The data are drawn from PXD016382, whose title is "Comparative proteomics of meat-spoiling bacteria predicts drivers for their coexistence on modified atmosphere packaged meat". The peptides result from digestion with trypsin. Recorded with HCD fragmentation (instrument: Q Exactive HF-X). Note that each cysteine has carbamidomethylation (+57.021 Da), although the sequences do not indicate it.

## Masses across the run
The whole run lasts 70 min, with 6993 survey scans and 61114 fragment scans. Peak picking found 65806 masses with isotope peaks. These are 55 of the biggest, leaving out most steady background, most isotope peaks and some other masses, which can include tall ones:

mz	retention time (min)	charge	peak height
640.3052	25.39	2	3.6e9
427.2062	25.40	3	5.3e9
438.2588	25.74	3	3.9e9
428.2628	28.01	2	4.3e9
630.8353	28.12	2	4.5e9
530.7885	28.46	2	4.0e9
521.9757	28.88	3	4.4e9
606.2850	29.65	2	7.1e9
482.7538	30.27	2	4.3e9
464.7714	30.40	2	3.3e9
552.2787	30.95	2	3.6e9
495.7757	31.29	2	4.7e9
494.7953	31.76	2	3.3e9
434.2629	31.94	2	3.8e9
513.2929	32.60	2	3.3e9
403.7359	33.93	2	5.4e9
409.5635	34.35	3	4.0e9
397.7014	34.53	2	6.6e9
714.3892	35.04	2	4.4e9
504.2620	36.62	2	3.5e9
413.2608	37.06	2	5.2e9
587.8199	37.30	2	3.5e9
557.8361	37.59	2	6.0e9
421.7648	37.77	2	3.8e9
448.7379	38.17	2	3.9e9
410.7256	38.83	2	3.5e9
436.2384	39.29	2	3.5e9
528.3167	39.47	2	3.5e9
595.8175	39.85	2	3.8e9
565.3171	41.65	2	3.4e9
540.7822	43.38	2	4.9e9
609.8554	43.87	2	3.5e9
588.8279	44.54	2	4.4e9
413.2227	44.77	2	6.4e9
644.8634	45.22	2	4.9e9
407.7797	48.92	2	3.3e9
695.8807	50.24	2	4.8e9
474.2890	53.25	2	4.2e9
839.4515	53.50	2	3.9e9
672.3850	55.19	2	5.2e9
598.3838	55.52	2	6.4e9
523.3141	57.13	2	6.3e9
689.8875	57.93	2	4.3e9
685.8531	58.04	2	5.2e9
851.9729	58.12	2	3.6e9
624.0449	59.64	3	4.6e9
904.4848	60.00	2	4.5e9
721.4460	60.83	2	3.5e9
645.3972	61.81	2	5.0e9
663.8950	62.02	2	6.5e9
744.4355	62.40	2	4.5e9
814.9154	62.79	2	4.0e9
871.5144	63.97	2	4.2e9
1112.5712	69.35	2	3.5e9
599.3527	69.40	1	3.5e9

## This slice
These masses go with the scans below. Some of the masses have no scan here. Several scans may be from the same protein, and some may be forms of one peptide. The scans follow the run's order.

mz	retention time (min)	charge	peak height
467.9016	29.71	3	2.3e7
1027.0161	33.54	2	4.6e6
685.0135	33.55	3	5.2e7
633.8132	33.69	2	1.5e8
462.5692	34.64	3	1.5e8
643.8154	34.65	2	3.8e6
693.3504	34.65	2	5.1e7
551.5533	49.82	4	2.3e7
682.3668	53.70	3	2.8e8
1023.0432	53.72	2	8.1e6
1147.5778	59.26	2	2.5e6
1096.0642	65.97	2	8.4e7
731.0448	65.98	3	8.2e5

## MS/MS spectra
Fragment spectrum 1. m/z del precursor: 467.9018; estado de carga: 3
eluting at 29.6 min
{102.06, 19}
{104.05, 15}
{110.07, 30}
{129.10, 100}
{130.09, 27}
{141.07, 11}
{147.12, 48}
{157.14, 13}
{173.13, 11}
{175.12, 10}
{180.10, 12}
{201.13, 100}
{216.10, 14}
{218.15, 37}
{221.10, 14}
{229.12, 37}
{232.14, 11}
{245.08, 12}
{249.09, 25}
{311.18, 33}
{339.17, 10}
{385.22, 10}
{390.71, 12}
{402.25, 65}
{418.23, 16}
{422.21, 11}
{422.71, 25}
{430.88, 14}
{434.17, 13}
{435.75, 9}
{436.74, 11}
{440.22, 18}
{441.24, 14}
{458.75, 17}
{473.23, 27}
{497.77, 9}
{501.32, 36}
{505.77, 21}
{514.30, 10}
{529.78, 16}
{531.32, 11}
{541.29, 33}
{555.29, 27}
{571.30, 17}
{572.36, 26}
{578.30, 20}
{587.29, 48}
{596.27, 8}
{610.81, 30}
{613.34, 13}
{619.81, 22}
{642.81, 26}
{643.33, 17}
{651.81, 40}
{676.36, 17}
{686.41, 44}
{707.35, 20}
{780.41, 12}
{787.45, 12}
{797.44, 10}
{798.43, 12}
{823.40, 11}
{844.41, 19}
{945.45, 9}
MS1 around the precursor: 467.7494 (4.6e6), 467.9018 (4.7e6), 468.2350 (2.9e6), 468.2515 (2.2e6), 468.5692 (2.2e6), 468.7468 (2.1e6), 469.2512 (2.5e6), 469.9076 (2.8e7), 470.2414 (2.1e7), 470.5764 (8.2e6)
Proposed sequence: VEDLTHEGM[Oxidation]GVAK
Confidence in the match: 99%
Source protein: 23S rRNA (Uracil(1939)-C(5))-methyltransferase RlmD (CKN69_01760, A0A7Z8D1E0)
Fragment ions: y1+ at 147.12, y2+ at 218.15, y6+ at 578.30, y7+ at 707.35, y8+ at 844.41, y8++ at 422.71, y9+ at 945.45, y9++ at 473.23, y10++ at 529.78, y11++ at 587.29, y12++ at 651.81, b2+ at 229.12, y1-H2O+ at 129.10, y1-NH3+ at 130.09, y6-CH4SO+ at 514.30, y8-CH4SO+ at 780.41, y8-CH4SO++ at 390.71, y10-CH4SO++ at 497.77, y11-CH4SO++ at 555.29, y12-CH4SO++ at 619.81, y12-H2O++ at 642.81, b6-H2O++ at 339.17, a2+ at 201.13, imm(E) at 102.06, imm(M) at 104.05, imm(H) at 110.07
Looks chimeric with: M[Oxidation]TNAVGLGR [z=2] - y1+ at 175.12, y2+ at 232.14, b2+ at 249.09, y4+ at 402.25, b4+ at 434.17, y5+ at 501.32, y6+ at 572.36, y7+ at 686.41, y8+ at 787.45

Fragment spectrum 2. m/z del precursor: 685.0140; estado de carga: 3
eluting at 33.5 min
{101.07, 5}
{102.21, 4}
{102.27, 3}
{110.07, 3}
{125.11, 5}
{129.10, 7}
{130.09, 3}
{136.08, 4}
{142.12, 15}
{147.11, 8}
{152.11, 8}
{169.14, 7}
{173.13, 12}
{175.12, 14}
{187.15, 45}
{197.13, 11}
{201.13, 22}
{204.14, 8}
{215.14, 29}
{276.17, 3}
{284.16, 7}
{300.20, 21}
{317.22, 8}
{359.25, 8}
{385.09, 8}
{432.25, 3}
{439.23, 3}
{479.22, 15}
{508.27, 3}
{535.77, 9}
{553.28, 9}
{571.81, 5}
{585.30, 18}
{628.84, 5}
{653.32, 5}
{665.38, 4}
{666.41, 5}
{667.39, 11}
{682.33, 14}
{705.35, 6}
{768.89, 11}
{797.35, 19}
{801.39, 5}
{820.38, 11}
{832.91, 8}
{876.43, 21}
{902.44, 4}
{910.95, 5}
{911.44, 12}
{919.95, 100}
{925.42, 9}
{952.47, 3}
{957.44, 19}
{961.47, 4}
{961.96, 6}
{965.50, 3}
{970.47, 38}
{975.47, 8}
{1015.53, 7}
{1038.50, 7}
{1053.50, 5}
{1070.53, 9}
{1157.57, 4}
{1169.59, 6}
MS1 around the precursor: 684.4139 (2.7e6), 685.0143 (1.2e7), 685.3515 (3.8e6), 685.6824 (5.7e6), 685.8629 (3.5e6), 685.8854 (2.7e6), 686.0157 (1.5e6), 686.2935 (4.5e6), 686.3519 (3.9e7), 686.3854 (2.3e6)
Proposed sequence: LTSSQNRVELQDENYTR
Confidence in the match: 99%
Source protein: 23S rRNA (Uracil(1939)-C(5))-methyltransferase RlmD (CKN69_01760, A0A7Z8D1E0)
Fragment ions: y1+ at 175.12, y2+ at 276.17, y3+ at 439.23, y4+ at 553.28, y5+ at 682.33, y6+ at 797.35, y7+ at 925.42, y8+ at 1038.50, y12++ at 768.89, y13++ at 832.91, y14++ at 876.43, y15++ at 919.95, y16++ at 970.47, b2+ at 215.14, b9+ at 1015.53, b9++ at 508.27, b11++ at 628.84, y15-H2O++ at 910.95, y15-NH3++ at 911.44, y16-H2O++ at 961.47, y16-NH3++ at 961.96, b2-H2O+ at 197.13, b3-H2O+ at 284.16, a2+ at 187.15, imm(Q) at 101.07, imm(Y) at 136.08

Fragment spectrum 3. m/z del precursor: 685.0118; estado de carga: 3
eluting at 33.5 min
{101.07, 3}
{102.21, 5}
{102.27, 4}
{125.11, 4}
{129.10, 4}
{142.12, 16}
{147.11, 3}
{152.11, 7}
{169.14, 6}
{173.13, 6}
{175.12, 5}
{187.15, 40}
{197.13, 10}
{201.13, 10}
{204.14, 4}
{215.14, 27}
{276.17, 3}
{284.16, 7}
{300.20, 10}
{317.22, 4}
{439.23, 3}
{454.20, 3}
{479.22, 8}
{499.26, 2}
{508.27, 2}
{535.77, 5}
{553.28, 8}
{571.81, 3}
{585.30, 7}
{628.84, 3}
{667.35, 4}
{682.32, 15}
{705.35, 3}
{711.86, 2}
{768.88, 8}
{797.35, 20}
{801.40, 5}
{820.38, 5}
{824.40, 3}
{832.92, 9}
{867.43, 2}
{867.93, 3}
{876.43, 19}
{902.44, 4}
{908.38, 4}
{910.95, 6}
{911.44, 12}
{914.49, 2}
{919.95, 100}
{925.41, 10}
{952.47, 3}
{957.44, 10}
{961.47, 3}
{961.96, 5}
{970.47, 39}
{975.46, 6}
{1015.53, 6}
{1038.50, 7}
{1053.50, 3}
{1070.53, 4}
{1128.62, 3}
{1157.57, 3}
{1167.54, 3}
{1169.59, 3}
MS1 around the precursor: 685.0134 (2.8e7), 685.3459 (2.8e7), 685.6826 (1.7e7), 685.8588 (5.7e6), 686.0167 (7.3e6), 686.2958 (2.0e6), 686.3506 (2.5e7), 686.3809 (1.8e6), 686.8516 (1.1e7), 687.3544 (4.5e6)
The same precursor as scan 2 and at about the same time. The peaks in common include scan 2's y6+, y7+, y8+, y12++, y13++, y14++, y15++ and y16++.
Proposed sequence: LTSSQNRVELQDENYTR
Confidence in the match: 99%
Source protein: 23S rRNA (Uracil(1939)-C(5))-methyltransferase RlmD (CKN69_01760, A0A7Z8D1E0)
Fragment ions: y1+ at 175.12, y2+ at 276.17, y3+ at 439.23, y4+ at 553.28, y5+ at 682.32, y6+ at 797.35, y7+ at 925.41, y8+ at 1038.50, y9+ at 1167.54, y11++ at 711.86, y12++ at 768.88, y13++ at 832.92, y14++ at 876.43, y15++ at 919.95, y16++ at 970.47, b2+ at 215.14, b9+ at 1015.53, b9++ at 508.27, b10+ at 1128.62, b11++ at 628.84, y7-NH3+ at 908.38, y7-H2O++ at 454.20, y13-NH3++ at 824.40, y14-H2O++ at 867.43, y15-H2O++ at 910.95, y15-NH3++ at 911.44, y16-H2O++ at 961.47, y16-NH3++ at 961.96, b2-H2O+ at 197.13, b3-H2O+ at 284.16, b9-H2O++ at 499.26, a2+ at 187.15, imm(Q) at 101.07, y14-H2O++ iso1 at 867.93

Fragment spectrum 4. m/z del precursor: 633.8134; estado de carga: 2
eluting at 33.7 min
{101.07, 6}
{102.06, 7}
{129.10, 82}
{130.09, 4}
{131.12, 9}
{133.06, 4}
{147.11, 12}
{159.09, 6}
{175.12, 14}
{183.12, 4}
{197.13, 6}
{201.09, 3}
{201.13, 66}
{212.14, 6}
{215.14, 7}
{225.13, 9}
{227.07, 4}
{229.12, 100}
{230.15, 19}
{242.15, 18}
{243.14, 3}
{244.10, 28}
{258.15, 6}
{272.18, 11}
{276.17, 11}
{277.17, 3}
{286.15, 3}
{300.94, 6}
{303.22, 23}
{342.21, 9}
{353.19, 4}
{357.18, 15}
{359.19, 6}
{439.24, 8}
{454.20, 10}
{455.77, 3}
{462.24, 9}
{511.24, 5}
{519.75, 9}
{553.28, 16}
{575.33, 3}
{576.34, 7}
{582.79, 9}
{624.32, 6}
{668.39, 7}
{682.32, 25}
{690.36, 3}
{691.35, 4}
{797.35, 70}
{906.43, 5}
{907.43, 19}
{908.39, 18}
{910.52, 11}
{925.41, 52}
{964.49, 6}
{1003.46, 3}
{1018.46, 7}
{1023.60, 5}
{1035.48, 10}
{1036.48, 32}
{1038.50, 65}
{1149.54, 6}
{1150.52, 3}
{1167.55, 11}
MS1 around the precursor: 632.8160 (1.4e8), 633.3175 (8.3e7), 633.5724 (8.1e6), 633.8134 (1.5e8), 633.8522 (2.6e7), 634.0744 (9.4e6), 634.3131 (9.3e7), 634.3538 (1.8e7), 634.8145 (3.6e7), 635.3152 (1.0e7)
Against scan 3, this peptide measures about 786.40 Da lighter. Recurring here: scan 3's y2+, y3+, y4+, y5+, y6+, y7+, y8+ and y9+. Shifted by that mass: scan 3's b9+ to 229.12 (b2+ here), b10+ to 342.21 (b3+ here).
Proposed sequence: VELQDENYTR
Confidence in the match: 99%
Source protein: 23S rRNA (Uracil(1939)-C(5))-methyltransferase RlmD (CKN69_01760, A0A7Z8D1E0)
Fragment ions: y1+ at 175.12, y2+ at 276.17, y3+ at 439.24, y4+ at 553.28, y5+ at 682.32, y6+ at 797.35, y7+ at 925.41, y8+ at 1038.50, y8++ at 519.75, y9+ at 1167.55, b2+ at 229.12, b3+ at 342.21, y7-NH3+ at 908.39, y7-H2O++ at 454.20, y8-NH3++ at 511.24, y9-H2O+ at 1149.54, y9-NH3+ at 1150.52, a2+ at 201.13, internal EL-CO at 215.14, internal EL-H2O at 225.13, internal LQ at 242.15, internal EL at 243.14, internal QD at 244.10, internal LQD at 357.18, imm(Q) at 101.07, imm(E) at 102.06
Looks chimeric with: TKETDDIWEK [z=2] - y1+ at 147.11, b2+ at 230.15, y3+ at 462.24, y4+ at 575.33, y5+ at 690.36, y7+ at 906.43, y8+ at 1035.48

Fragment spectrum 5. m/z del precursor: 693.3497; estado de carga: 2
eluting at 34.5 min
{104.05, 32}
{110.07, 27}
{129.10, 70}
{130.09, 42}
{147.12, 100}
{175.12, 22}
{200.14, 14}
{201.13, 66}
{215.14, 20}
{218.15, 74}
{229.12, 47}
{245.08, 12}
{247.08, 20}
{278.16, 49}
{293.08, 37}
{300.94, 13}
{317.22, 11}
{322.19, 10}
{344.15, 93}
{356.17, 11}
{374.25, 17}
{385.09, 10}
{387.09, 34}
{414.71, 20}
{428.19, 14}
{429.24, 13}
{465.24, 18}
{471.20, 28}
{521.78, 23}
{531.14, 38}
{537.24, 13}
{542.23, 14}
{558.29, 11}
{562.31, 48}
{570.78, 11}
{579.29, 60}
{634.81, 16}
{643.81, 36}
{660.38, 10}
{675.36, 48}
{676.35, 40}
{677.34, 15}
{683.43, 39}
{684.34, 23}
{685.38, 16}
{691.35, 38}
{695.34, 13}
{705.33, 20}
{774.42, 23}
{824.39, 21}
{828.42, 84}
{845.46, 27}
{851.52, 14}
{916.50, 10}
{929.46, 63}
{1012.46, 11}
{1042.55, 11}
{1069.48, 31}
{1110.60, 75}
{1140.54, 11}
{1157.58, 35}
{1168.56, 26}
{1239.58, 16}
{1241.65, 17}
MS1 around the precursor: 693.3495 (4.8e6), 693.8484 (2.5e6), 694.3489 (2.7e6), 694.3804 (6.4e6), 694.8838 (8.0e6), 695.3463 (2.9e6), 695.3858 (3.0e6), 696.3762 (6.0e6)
Relative to scan 1, this peptide measures about 16.00 Da lighter. Recurring here: that scan's b2+, y1+ and y2+. Shifted by that mass, divided by the ion's charge: scan 1's y6+ to 562.31, y7+ to 691.35, y8+ to 828.42, y8++ to 414.71, y9+ to 929.46.
Proposed sequence: VEDLTHEGMGVAK
Confidence in the match: 99%
Source protein: 23S rRNA (Uracil(1939)-C(5))-methyltransferase RlmD (CKN69_01760, A0A7Z8D1E0)
Fragment ions: y1+ at 147.12, y2+ at 218.15, y3+ at 317.22, y4+ at 374.25, y6+ at 562.31, y7+ at 691.35, y8+ at 828.42, y8++ at 414.71, y9+ at 929.46, y9++ at 465.24, y10+ at 1042.55, y10++ at 521.78, y11+ at 1157.58, y11++ at 579.29, y12++ at 643.81, b2+ at 229.12, b3+ at 344.15, b5+ at 558.29, b6+ at 695.34, b7+ at 824.39, b9+ at 1012.46, b10+ at 1069.48, b11+ at 1168.56, b12+ at 1239.58, y1-H2O+ at 129.10, y1-NH3+ at 130.09, y2-H2O+ at 200.14, y11-NH3+ at 1140.54, y11-NH3++ at 570.78, y12-H2O++ at 634.81, a2+ at 201.13, p-H2O++ at 684.34, internal LT at 215.14, internal ED at 245.08, imm(M) at 104.05, imm(H) at 110.07

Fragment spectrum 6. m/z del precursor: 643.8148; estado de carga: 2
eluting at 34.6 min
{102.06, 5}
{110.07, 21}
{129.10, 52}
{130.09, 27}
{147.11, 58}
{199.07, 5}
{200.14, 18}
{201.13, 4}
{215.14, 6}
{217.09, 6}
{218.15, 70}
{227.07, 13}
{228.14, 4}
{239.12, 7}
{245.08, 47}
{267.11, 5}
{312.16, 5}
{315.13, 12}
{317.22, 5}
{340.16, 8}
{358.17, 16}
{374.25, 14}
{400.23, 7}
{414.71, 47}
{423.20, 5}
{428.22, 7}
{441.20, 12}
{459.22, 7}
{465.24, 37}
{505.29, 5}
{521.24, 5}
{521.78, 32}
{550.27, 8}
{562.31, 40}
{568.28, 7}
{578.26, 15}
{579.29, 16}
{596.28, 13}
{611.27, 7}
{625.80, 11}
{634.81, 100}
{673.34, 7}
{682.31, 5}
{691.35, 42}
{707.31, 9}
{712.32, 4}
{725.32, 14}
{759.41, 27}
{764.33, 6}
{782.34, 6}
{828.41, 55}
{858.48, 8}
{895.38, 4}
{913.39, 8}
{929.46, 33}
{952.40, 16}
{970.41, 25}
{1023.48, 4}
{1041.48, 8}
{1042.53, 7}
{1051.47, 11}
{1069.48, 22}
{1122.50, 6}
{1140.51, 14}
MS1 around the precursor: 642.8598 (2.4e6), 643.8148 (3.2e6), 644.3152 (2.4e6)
Relative to scan 5, the neutral mass is about 99.07 Da lighter. The two peak together, so the shorter may have broken off the longer in the ion source. The peaks in common include that scan's y6+, y7+, y8+, y8++, y9+, y9++, y10++ and y11++. Moved by the same mass: scan 5's b3+ to 245.08 (b2+ here), b5+ to 459.22 (b4+ here), b6+ to 596.28 (b5+ here), b7+ to 725.32 (b6+ here), b9+ to 913.39 (b8+ here).
Proposed sequence: EDLTHEGMGVAK
Confidence in the match: 99%
Source protein: 23S rRNA (Uracil(1939)-C(5))-methyltransferase RlmD (CKN69_01760, A0A7Z8D1E0)
Fragment ions: y1+ at 147.11, y2+ at 218.15, y3+ at 317.22, y4+ at 374.25, y5+ at 505.29, y6+ at 562.31, y7+ at 691.35, y8+ at 828.41, y8++ at 414.71, y9+ at 929.46, y9++ at 465.24, y10++ at 521.78, y11++ at 579.29, b2+ at 245.08, b3+ at 358.17, b4+ at 459.22, b5+ at 596.28, b6+ at 725.32, b7+ at 782.34, b8+ at 913.39, b9+ at 970.41, b10+ at 1069.48, b11+ at 1140.51, y1-H2O+ at 129.10, y1-NH3+ at 130.09, y2-H2O+ at 200.14, y2-NH3+ at 201.13, y7-H2O+ at 673.34, b2-H2O+ at 227.07, b3-H2O+ at 340.16, b4-H2O+ at 441.20, b5-H2O+ at 578.26, b6-H2O+ at 707.31, b7-H2O+ at 764.33, b8-H2O+ at 895.38, b9-H2O+ at 952.40, b10-H2O+ at 1051.47, b11-H2O+ at 1122.50, a1+ at 102.06, a2+ at 217.09, a5+ at 568.28, a10+ at 1041.48, p-H2O++ at 634.81, internal LT at 215.14, internal GVA at 228.14, internal TH at 239.12, internal HE at 267.11, imm(H) at 110.07

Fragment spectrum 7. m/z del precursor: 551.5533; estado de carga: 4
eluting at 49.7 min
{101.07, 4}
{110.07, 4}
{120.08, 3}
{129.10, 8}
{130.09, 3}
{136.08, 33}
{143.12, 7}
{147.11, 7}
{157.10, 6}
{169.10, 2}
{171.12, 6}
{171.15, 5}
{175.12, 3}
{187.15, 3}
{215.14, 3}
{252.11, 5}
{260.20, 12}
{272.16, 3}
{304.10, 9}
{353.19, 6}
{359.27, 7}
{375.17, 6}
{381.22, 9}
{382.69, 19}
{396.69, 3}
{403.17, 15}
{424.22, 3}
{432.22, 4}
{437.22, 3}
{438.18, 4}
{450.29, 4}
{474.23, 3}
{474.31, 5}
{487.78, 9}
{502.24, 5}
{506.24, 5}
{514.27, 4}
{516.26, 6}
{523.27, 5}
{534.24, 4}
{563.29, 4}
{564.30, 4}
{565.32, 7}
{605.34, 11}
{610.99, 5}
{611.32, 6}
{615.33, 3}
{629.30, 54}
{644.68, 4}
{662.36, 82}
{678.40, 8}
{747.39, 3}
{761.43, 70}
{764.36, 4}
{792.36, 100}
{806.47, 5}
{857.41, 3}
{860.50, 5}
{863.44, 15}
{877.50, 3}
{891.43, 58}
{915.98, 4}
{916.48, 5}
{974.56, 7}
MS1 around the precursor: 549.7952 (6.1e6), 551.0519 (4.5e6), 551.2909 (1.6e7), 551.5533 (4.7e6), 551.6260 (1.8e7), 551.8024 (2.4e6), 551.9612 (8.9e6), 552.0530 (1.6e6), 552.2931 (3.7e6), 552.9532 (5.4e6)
Proposed sequence: VGITPLQHMSYPAQLDFKR via the M+2 peak
Confidence in the match: 99%
Source protein: 23S rRNA (Uracil(1939)-C(5))-methyltransferase RlmD (CKN69_01760, A0A7Z8D1E0)
Fragment ions: y1+ at 175.12, y3+ at 450.29, y4+ at 565.32, y5+ at 678.40, y6+ at 806.47, y7+ at 877.50, y8+ at 974.56, y8++ at 487.78, y15++ at 915.98, y15+++ at 610.99, y16+++ at 644.68, b2+ at 157.10, a2+ at 129.10, imm(Q) at 101.07, imm(H) at 110.07, imm(F) at 120.08, imm(Y) at 136.08, y15+++ iso1 at 611.32, y15++ iso1 at 916.48

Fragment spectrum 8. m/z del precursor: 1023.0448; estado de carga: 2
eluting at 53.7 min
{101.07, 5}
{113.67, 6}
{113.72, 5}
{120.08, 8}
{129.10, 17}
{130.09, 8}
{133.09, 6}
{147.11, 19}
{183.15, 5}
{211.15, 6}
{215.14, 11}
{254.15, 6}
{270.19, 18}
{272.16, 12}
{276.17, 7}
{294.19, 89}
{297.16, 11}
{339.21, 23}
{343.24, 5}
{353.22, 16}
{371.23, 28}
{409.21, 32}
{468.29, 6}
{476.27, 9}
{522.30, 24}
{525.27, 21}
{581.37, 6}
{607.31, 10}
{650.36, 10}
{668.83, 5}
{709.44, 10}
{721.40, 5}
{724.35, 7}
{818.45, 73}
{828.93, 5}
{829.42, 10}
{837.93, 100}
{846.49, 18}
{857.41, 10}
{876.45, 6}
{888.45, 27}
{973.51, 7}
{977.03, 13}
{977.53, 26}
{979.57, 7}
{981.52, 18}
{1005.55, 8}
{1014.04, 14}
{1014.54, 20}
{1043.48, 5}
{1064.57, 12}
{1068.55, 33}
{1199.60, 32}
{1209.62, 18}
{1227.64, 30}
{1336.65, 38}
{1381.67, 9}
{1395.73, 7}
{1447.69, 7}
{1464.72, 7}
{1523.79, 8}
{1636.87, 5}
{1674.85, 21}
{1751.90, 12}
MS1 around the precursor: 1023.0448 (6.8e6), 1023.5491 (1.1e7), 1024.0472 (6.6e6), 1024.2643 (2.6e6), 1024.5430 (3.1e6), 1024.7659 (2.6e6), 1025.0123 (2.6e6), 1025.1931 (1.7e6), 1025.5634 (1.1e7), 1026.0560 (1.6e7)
Proposed sequence: VGITPLQHMSYPAQLDFK
Confidence in the match: 99%
Source protein: 23S rRNA (Uracil(1939)-C(5))-methyltransferase RlmD (CKN69_01760, A0A7Z8D1E0)
Fragment ions: y1+ at 147.11, y2+ at 294.19, y3+ at 409.21, y4+ at 522.30, y5+ at 650.36, y6+ at 721.40, y7+ at 818.45, y8+ at 981.52, y9+ at 1068.55, y10+ at 1199.60, y11+ at 1336.65, y11++ at 668.83, y12+ at 1464.72, y14+ at 1674.85, y14++ at 837.93, y15++ at 888.45, y17++ at 973.51, b3+ at 270.19, b4+ at 371.23, b5+ at 468.29, b6+ at 581.37, b7+ at 709.44, b8+ at 846.49, b9+ at 977.53, b10+ at 1064.57, b11+ at 1227.64, b13+ at 1395.73, b14+ at 1523.79, b15+ at 1636.87, b16+ at 1751.90, b16++ at 876.45, y1-NH3+ at 130.09, y2-H2O+ at 276.17, y12-NH3+ at 1447.69, y12-NH3++ at 724.35, y14-H2O++ at 828.93, y14-NH3++ at 829.42, b4-H2O+ at 353.22, b11-H2O+ at 1209.62, a2+ at 129.10, a4+ at 343.24, p-H2O++ at 1014.04, p-NH3++ at 1014.54, internal PL-CO at 183.15, internal PL at 211.15, internal IT at 215.14, internal GIT-H2O at 254.15, internal GIT at 272.16, internal PAQ at 297.16, internal PLQ at 339.21, internal PLQH at 476.27, internal PAQLD at 525.27, internal PLQHM at 607.31, imm(Q) at 101.07, imm(F) at 120.08

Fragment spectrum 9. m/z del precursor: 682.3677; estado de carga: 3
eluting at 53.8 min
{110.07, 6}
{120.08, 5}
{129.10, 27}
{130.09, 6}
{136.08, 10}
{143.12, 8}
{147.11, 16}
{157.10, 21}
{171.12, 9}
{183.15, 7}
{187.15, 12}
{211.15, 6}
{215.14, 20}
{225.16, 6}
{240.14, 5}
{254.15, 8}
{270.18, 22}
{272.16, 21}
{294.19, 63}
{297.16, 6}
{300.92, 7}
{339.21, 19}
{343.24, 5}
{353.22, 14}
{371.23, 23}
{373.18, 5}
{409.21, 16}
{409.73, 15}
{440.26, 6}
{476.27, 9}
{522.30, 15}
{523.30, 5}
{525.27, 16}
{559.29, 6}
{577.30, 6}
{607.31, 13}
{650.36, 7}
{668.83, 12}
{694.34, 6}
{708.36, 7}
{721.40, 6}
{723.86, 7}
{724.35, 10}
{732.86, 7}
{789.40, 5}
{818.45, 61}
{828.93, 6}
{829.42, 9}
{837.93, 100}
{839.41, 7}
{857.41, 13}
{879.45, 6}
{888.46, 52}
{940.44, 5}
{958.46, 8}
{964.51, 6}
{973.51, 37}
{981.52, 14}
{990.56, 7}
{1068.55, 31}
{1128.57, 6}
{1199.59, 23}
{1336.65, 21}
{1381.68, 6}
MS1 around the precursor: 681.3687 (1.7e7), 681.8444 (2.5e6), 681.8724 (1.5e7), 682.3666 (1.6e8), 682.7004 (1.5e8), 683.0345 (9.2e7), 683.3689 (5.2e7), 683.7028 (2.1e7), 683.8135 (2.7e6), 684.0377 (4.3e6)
The same neutral mass as scan 8, at another charge and at about the same time. Recurring here: that scan's y8+, y9+, y10+, y11+, y11++, y14++, y15++ and y17++.
Proposed sequence: VGITPLQHMSYPAQLDFK
Confidence in the match: 99%
Source protein: 23S rRNA (Uracil(1939)-C(5))-methyltransferase RlmD (CKN69_01760, A0A7Z8D1E0)
Fragment ions: y1+ at 147.11, y2+ at 294.19, y3+ at 409.21, y4+ at 522.30, y5+ at 650.36, y6+ at 721.40, y7+ at 818.45, y7++ at 409.73, y8+ at 981.52, y9+ at 1068.55, y10+ at 1199.59, y11+ at 1336.65, y11++ at 668.83, y12++ at 732.86, y13++ at 789.40, y14++ at 837.93, y15++ at 888.46, y17++ at 973.51, b2+ at 157.10, b3+ at 270.18, b4+ at 371.23, y1-NH3+ at 130.09, y12-H2O++ at 723.86, y12-NH3++ at 724.35, y14-H2O++ at 828.93, y14-NH3++ at 829.42, y15-H2O++ at 879.45, y17-H2O++ at 964.51, b4-H2O+ at 353.22, a2+ at 129.10, a4+ at 343.24, internal GI-CO at 143.12, internal GI at 171.12, internal PL-CO at 183.15, internal IT-CO at 187.15, internal PL at 211.15, internal IT at 215.14, internal GIT-H2O at 254.15, internal GIT at 272.16, internal PAQ at 297.16, internal PLQ at 339.21, internal TPLQ at 440.26, internal PLQH at 476.27, internal PAQLD at 525.27, internal PLQHM at 607.31, internal PLQHMS at 694.34, imm(H) at 110.07, imm(F) at 120.08, imm(Y) at 136.08

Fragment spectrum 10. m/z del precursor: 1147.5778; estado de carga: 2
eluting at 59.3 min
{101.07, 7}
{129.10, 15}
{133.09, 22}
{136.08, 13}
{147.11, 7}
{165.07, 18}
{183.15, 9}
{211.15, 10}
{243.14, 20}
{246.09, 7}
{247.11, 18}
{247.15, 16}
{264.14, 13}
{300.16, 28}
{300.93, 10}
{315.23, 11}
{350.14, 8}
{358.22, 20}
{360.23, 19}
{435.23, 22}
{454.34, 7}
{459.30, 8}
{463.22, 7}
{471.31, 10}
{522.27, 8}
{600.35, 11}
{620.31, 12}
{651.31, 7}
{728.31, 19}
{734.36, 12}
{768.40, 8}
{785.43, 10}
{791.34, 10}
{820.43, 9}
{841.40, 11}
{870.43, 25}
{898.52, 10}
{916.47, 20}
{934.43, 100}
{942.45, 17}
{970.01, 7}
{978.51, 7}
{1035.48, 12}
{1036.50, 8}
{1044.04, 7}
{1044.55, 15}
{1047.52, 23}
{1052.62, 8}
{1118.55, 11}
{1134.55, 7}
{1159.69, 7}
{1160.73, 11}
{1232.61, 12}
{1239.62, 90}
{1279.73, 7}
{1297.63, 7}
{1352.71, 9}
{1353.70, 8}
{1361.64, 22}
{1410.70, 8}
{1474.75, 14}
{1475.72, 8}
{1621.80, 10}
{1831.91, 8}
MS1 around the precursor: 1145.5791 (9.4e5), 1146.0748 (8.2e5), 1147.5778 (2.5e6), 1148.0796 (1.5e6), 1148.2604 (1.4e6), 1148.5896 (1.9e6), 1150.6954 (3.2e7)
Proposed sequence: IEGYPLFIENALPGEEM[Oxidation]EVK
Confidence in the match: 90%
Source protein: 23S rRNA (Uracil(1939)-C(5))-methyltransferase RlmD (CKN69_01760, A0A7Z8D1E0)
Fragment ions: y1+ at 147.11, y4+ at 522.27, y5+ at 651.31, y8+ at 934.43, y9+ at 1047.52, y10+ at 1118.55, y11+ at 1232.61, y12+ at 1361.64, y14+ at 1621.80, y16++ at 916.47, b2+ at 243.14, b3+ at 300.16, b4+ at 463.22, b7+ at 820.43, y1-H2O+ at 129.10, y8-CH4SO+ at 870.43, b9-H2O+ at 1044.55, a4+ at 435.23, internal EGY at 350.14, internal PLF at 358.22, internal PLFIE at 600.35, imm(Y) at 136.08

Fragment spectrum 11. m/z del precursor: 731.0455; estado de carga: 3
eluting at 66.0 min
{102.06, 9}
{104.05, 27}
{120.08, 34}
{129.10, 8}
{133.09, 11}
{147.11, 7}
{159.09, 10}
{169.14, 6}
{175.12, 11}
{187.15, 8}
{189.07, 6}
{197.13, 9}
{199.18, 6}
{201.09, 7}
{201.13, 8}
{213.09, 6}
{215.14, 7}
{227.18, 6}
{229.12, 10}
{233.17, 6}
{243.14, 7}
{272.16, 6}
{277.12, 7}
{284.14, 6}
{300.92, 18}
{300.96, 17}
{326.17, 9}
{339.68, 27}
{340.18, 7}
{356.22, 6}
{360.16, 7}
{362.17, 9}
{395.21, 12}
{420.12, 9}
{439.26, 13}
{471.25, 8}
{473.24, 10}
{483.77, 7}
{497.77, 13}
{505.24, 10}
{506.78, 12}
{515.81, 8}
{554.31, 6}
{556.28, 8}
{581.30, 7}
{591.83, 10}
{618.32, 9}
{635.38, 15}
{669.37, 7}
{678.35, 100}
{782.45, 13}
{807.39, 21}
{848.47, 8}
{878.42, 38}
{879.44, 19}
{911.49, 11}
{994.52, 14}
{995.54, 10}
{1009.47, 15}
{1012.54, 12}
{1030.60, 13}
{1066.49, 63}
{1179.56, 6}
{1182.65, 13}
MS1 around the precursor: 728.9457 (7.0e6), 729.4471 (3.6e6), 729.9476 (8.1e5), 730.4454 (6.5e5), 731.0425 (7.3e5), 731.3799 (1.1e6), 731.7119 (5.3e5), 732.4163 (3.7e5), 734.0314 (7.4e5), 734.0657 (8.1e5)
Proposed sequence: LPEVPVFETIGMAEPWGYR
Confidence in the match: 98%
Source protein: 23S rRNA (Uracil(1939)-C(5))-methyltransferase RlmD (CKN69_01760, A0A7Z8D1E0)
Fragment ions: y1+ at 175.12, y3+ at 395.21, y4+ at 581.30, y5+ at 678.35, y5++ at 339.68, y6+ at 807.39, y7+ at 878.42, y8+ at 1009.47, y8++ at 505.24, y9+ at 1066.49, y10+ at 1179.56, b3+ at 340.18, b4+ at 439.26, b6+ at 635.38, b7+ at 782.45, b8+ at 911.49, b9+ at 1012.54, b11+ at 1182.65, b9-H2O+ at 994.52, internal VP-CO at 169.14, internal TI-CO at 187.15, internal GM at 189.07, internal VP at 197.13, internal AE at 201.09, internal EV-CO at 201.13, internal TI at 215.14, internal EV at 229.12, internal TIG at 272.16, internal PEV at 326.17, internal PVFE at 473.24, imm(E) at 102.06, imm(M) at 104.05, imm(F) at 120.08, imm(W) at 159.09

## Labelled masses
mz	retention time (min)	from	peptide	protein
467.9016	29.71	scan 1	VEDLTHEGM[Oxidation]GVAK	23S rRNA (Uracil(1939)-C(5))-methyltransferase RlmD (A0A7Z8D1E0)
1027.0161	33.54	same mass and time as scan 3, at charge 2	LTSSQNRVELQDENYTR	23S rRNA (Uracil(1939)-C(5))-methyltransferase RlmD (A0A7Z8D1E0)
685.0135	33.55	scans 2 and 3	LTSSQNRVELQDENYTR	23S rRNA (Uracil(1939)-C(5))-methyltransferase RlmD (A0A7Z8D1E0)
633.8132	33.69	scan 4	VELQDENYTR	23S rRNA (Uracil(1939)-C(5))-methyltransferase RlmD (A0A7Z8D1E0)
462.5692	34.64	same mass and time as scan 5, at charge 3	VEDLTHEGMGVAK	23S rRNA (Uracil(1939)-C(5))-methyltransferase RlmD (A0A7Z8D1E0)
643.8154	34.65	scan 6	EDLTHEGMGVAK	23S rRNA (Uracil(1939)-C(5))-methyltransferase RlmD (A0A7Z8D1E0)
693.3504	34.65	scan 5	VEDLTHEGMGVAK	23S rRNA (Uracil(1939)-C(5))-methyltransferase RlmD (A0A7Z8D1E0)
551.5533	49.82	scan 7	VGITPLQHMSYPAQLDFKR via the M+2 peak	23S rRNA (Uracil(1939)-C(5))-methyltransferase RlmD (A0A7Z8D1E0)
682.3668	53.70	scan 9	VGITPLQHMSYPAQLDFK	23S rRNA (Uracil(1939)-C(5))-methyltransferase RlmD (A0A7Z8D1E0)
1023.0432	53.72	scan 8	VGITPLQHMSYPAQLDFK	23S rRNA (Uracil(1939)-C(5))-methyltransferase RlmD (A0A7Z8D1E0)
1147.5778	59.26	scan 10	IEGYPLFIENALPGEEM[Oxidation]EVK	23S rRNA (Uracil(1939)-C(5))-methyltransferase RlmD (A0A7Z8D1E0)
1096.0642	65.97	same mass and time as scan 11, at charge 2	LPEVPVFETIGMAEPWGYR	23S rRNA (Uracil(1939)-C(5))-methyltransferase RlmD (A0A7Z8D1E0)
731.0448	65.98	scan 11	LPEVPVFETIGMAEPWGYR	23S rRNA (Uracil(1939)-C(5))-methyltransferase RlmD (A0A7Z8D1E0)

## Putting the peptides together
- Scans 1, 2, 3, 4, 5, 6, 7, 8, 9, 10 and 11: 8 peptides of 23S rRNA (Uracil(1939)-C(5))-methyltransferase RlmD (CKN69_01760, A0A7Z8D1E0). These scans cover residues 19-51, 68-103 and 116-134 of its 458 residues.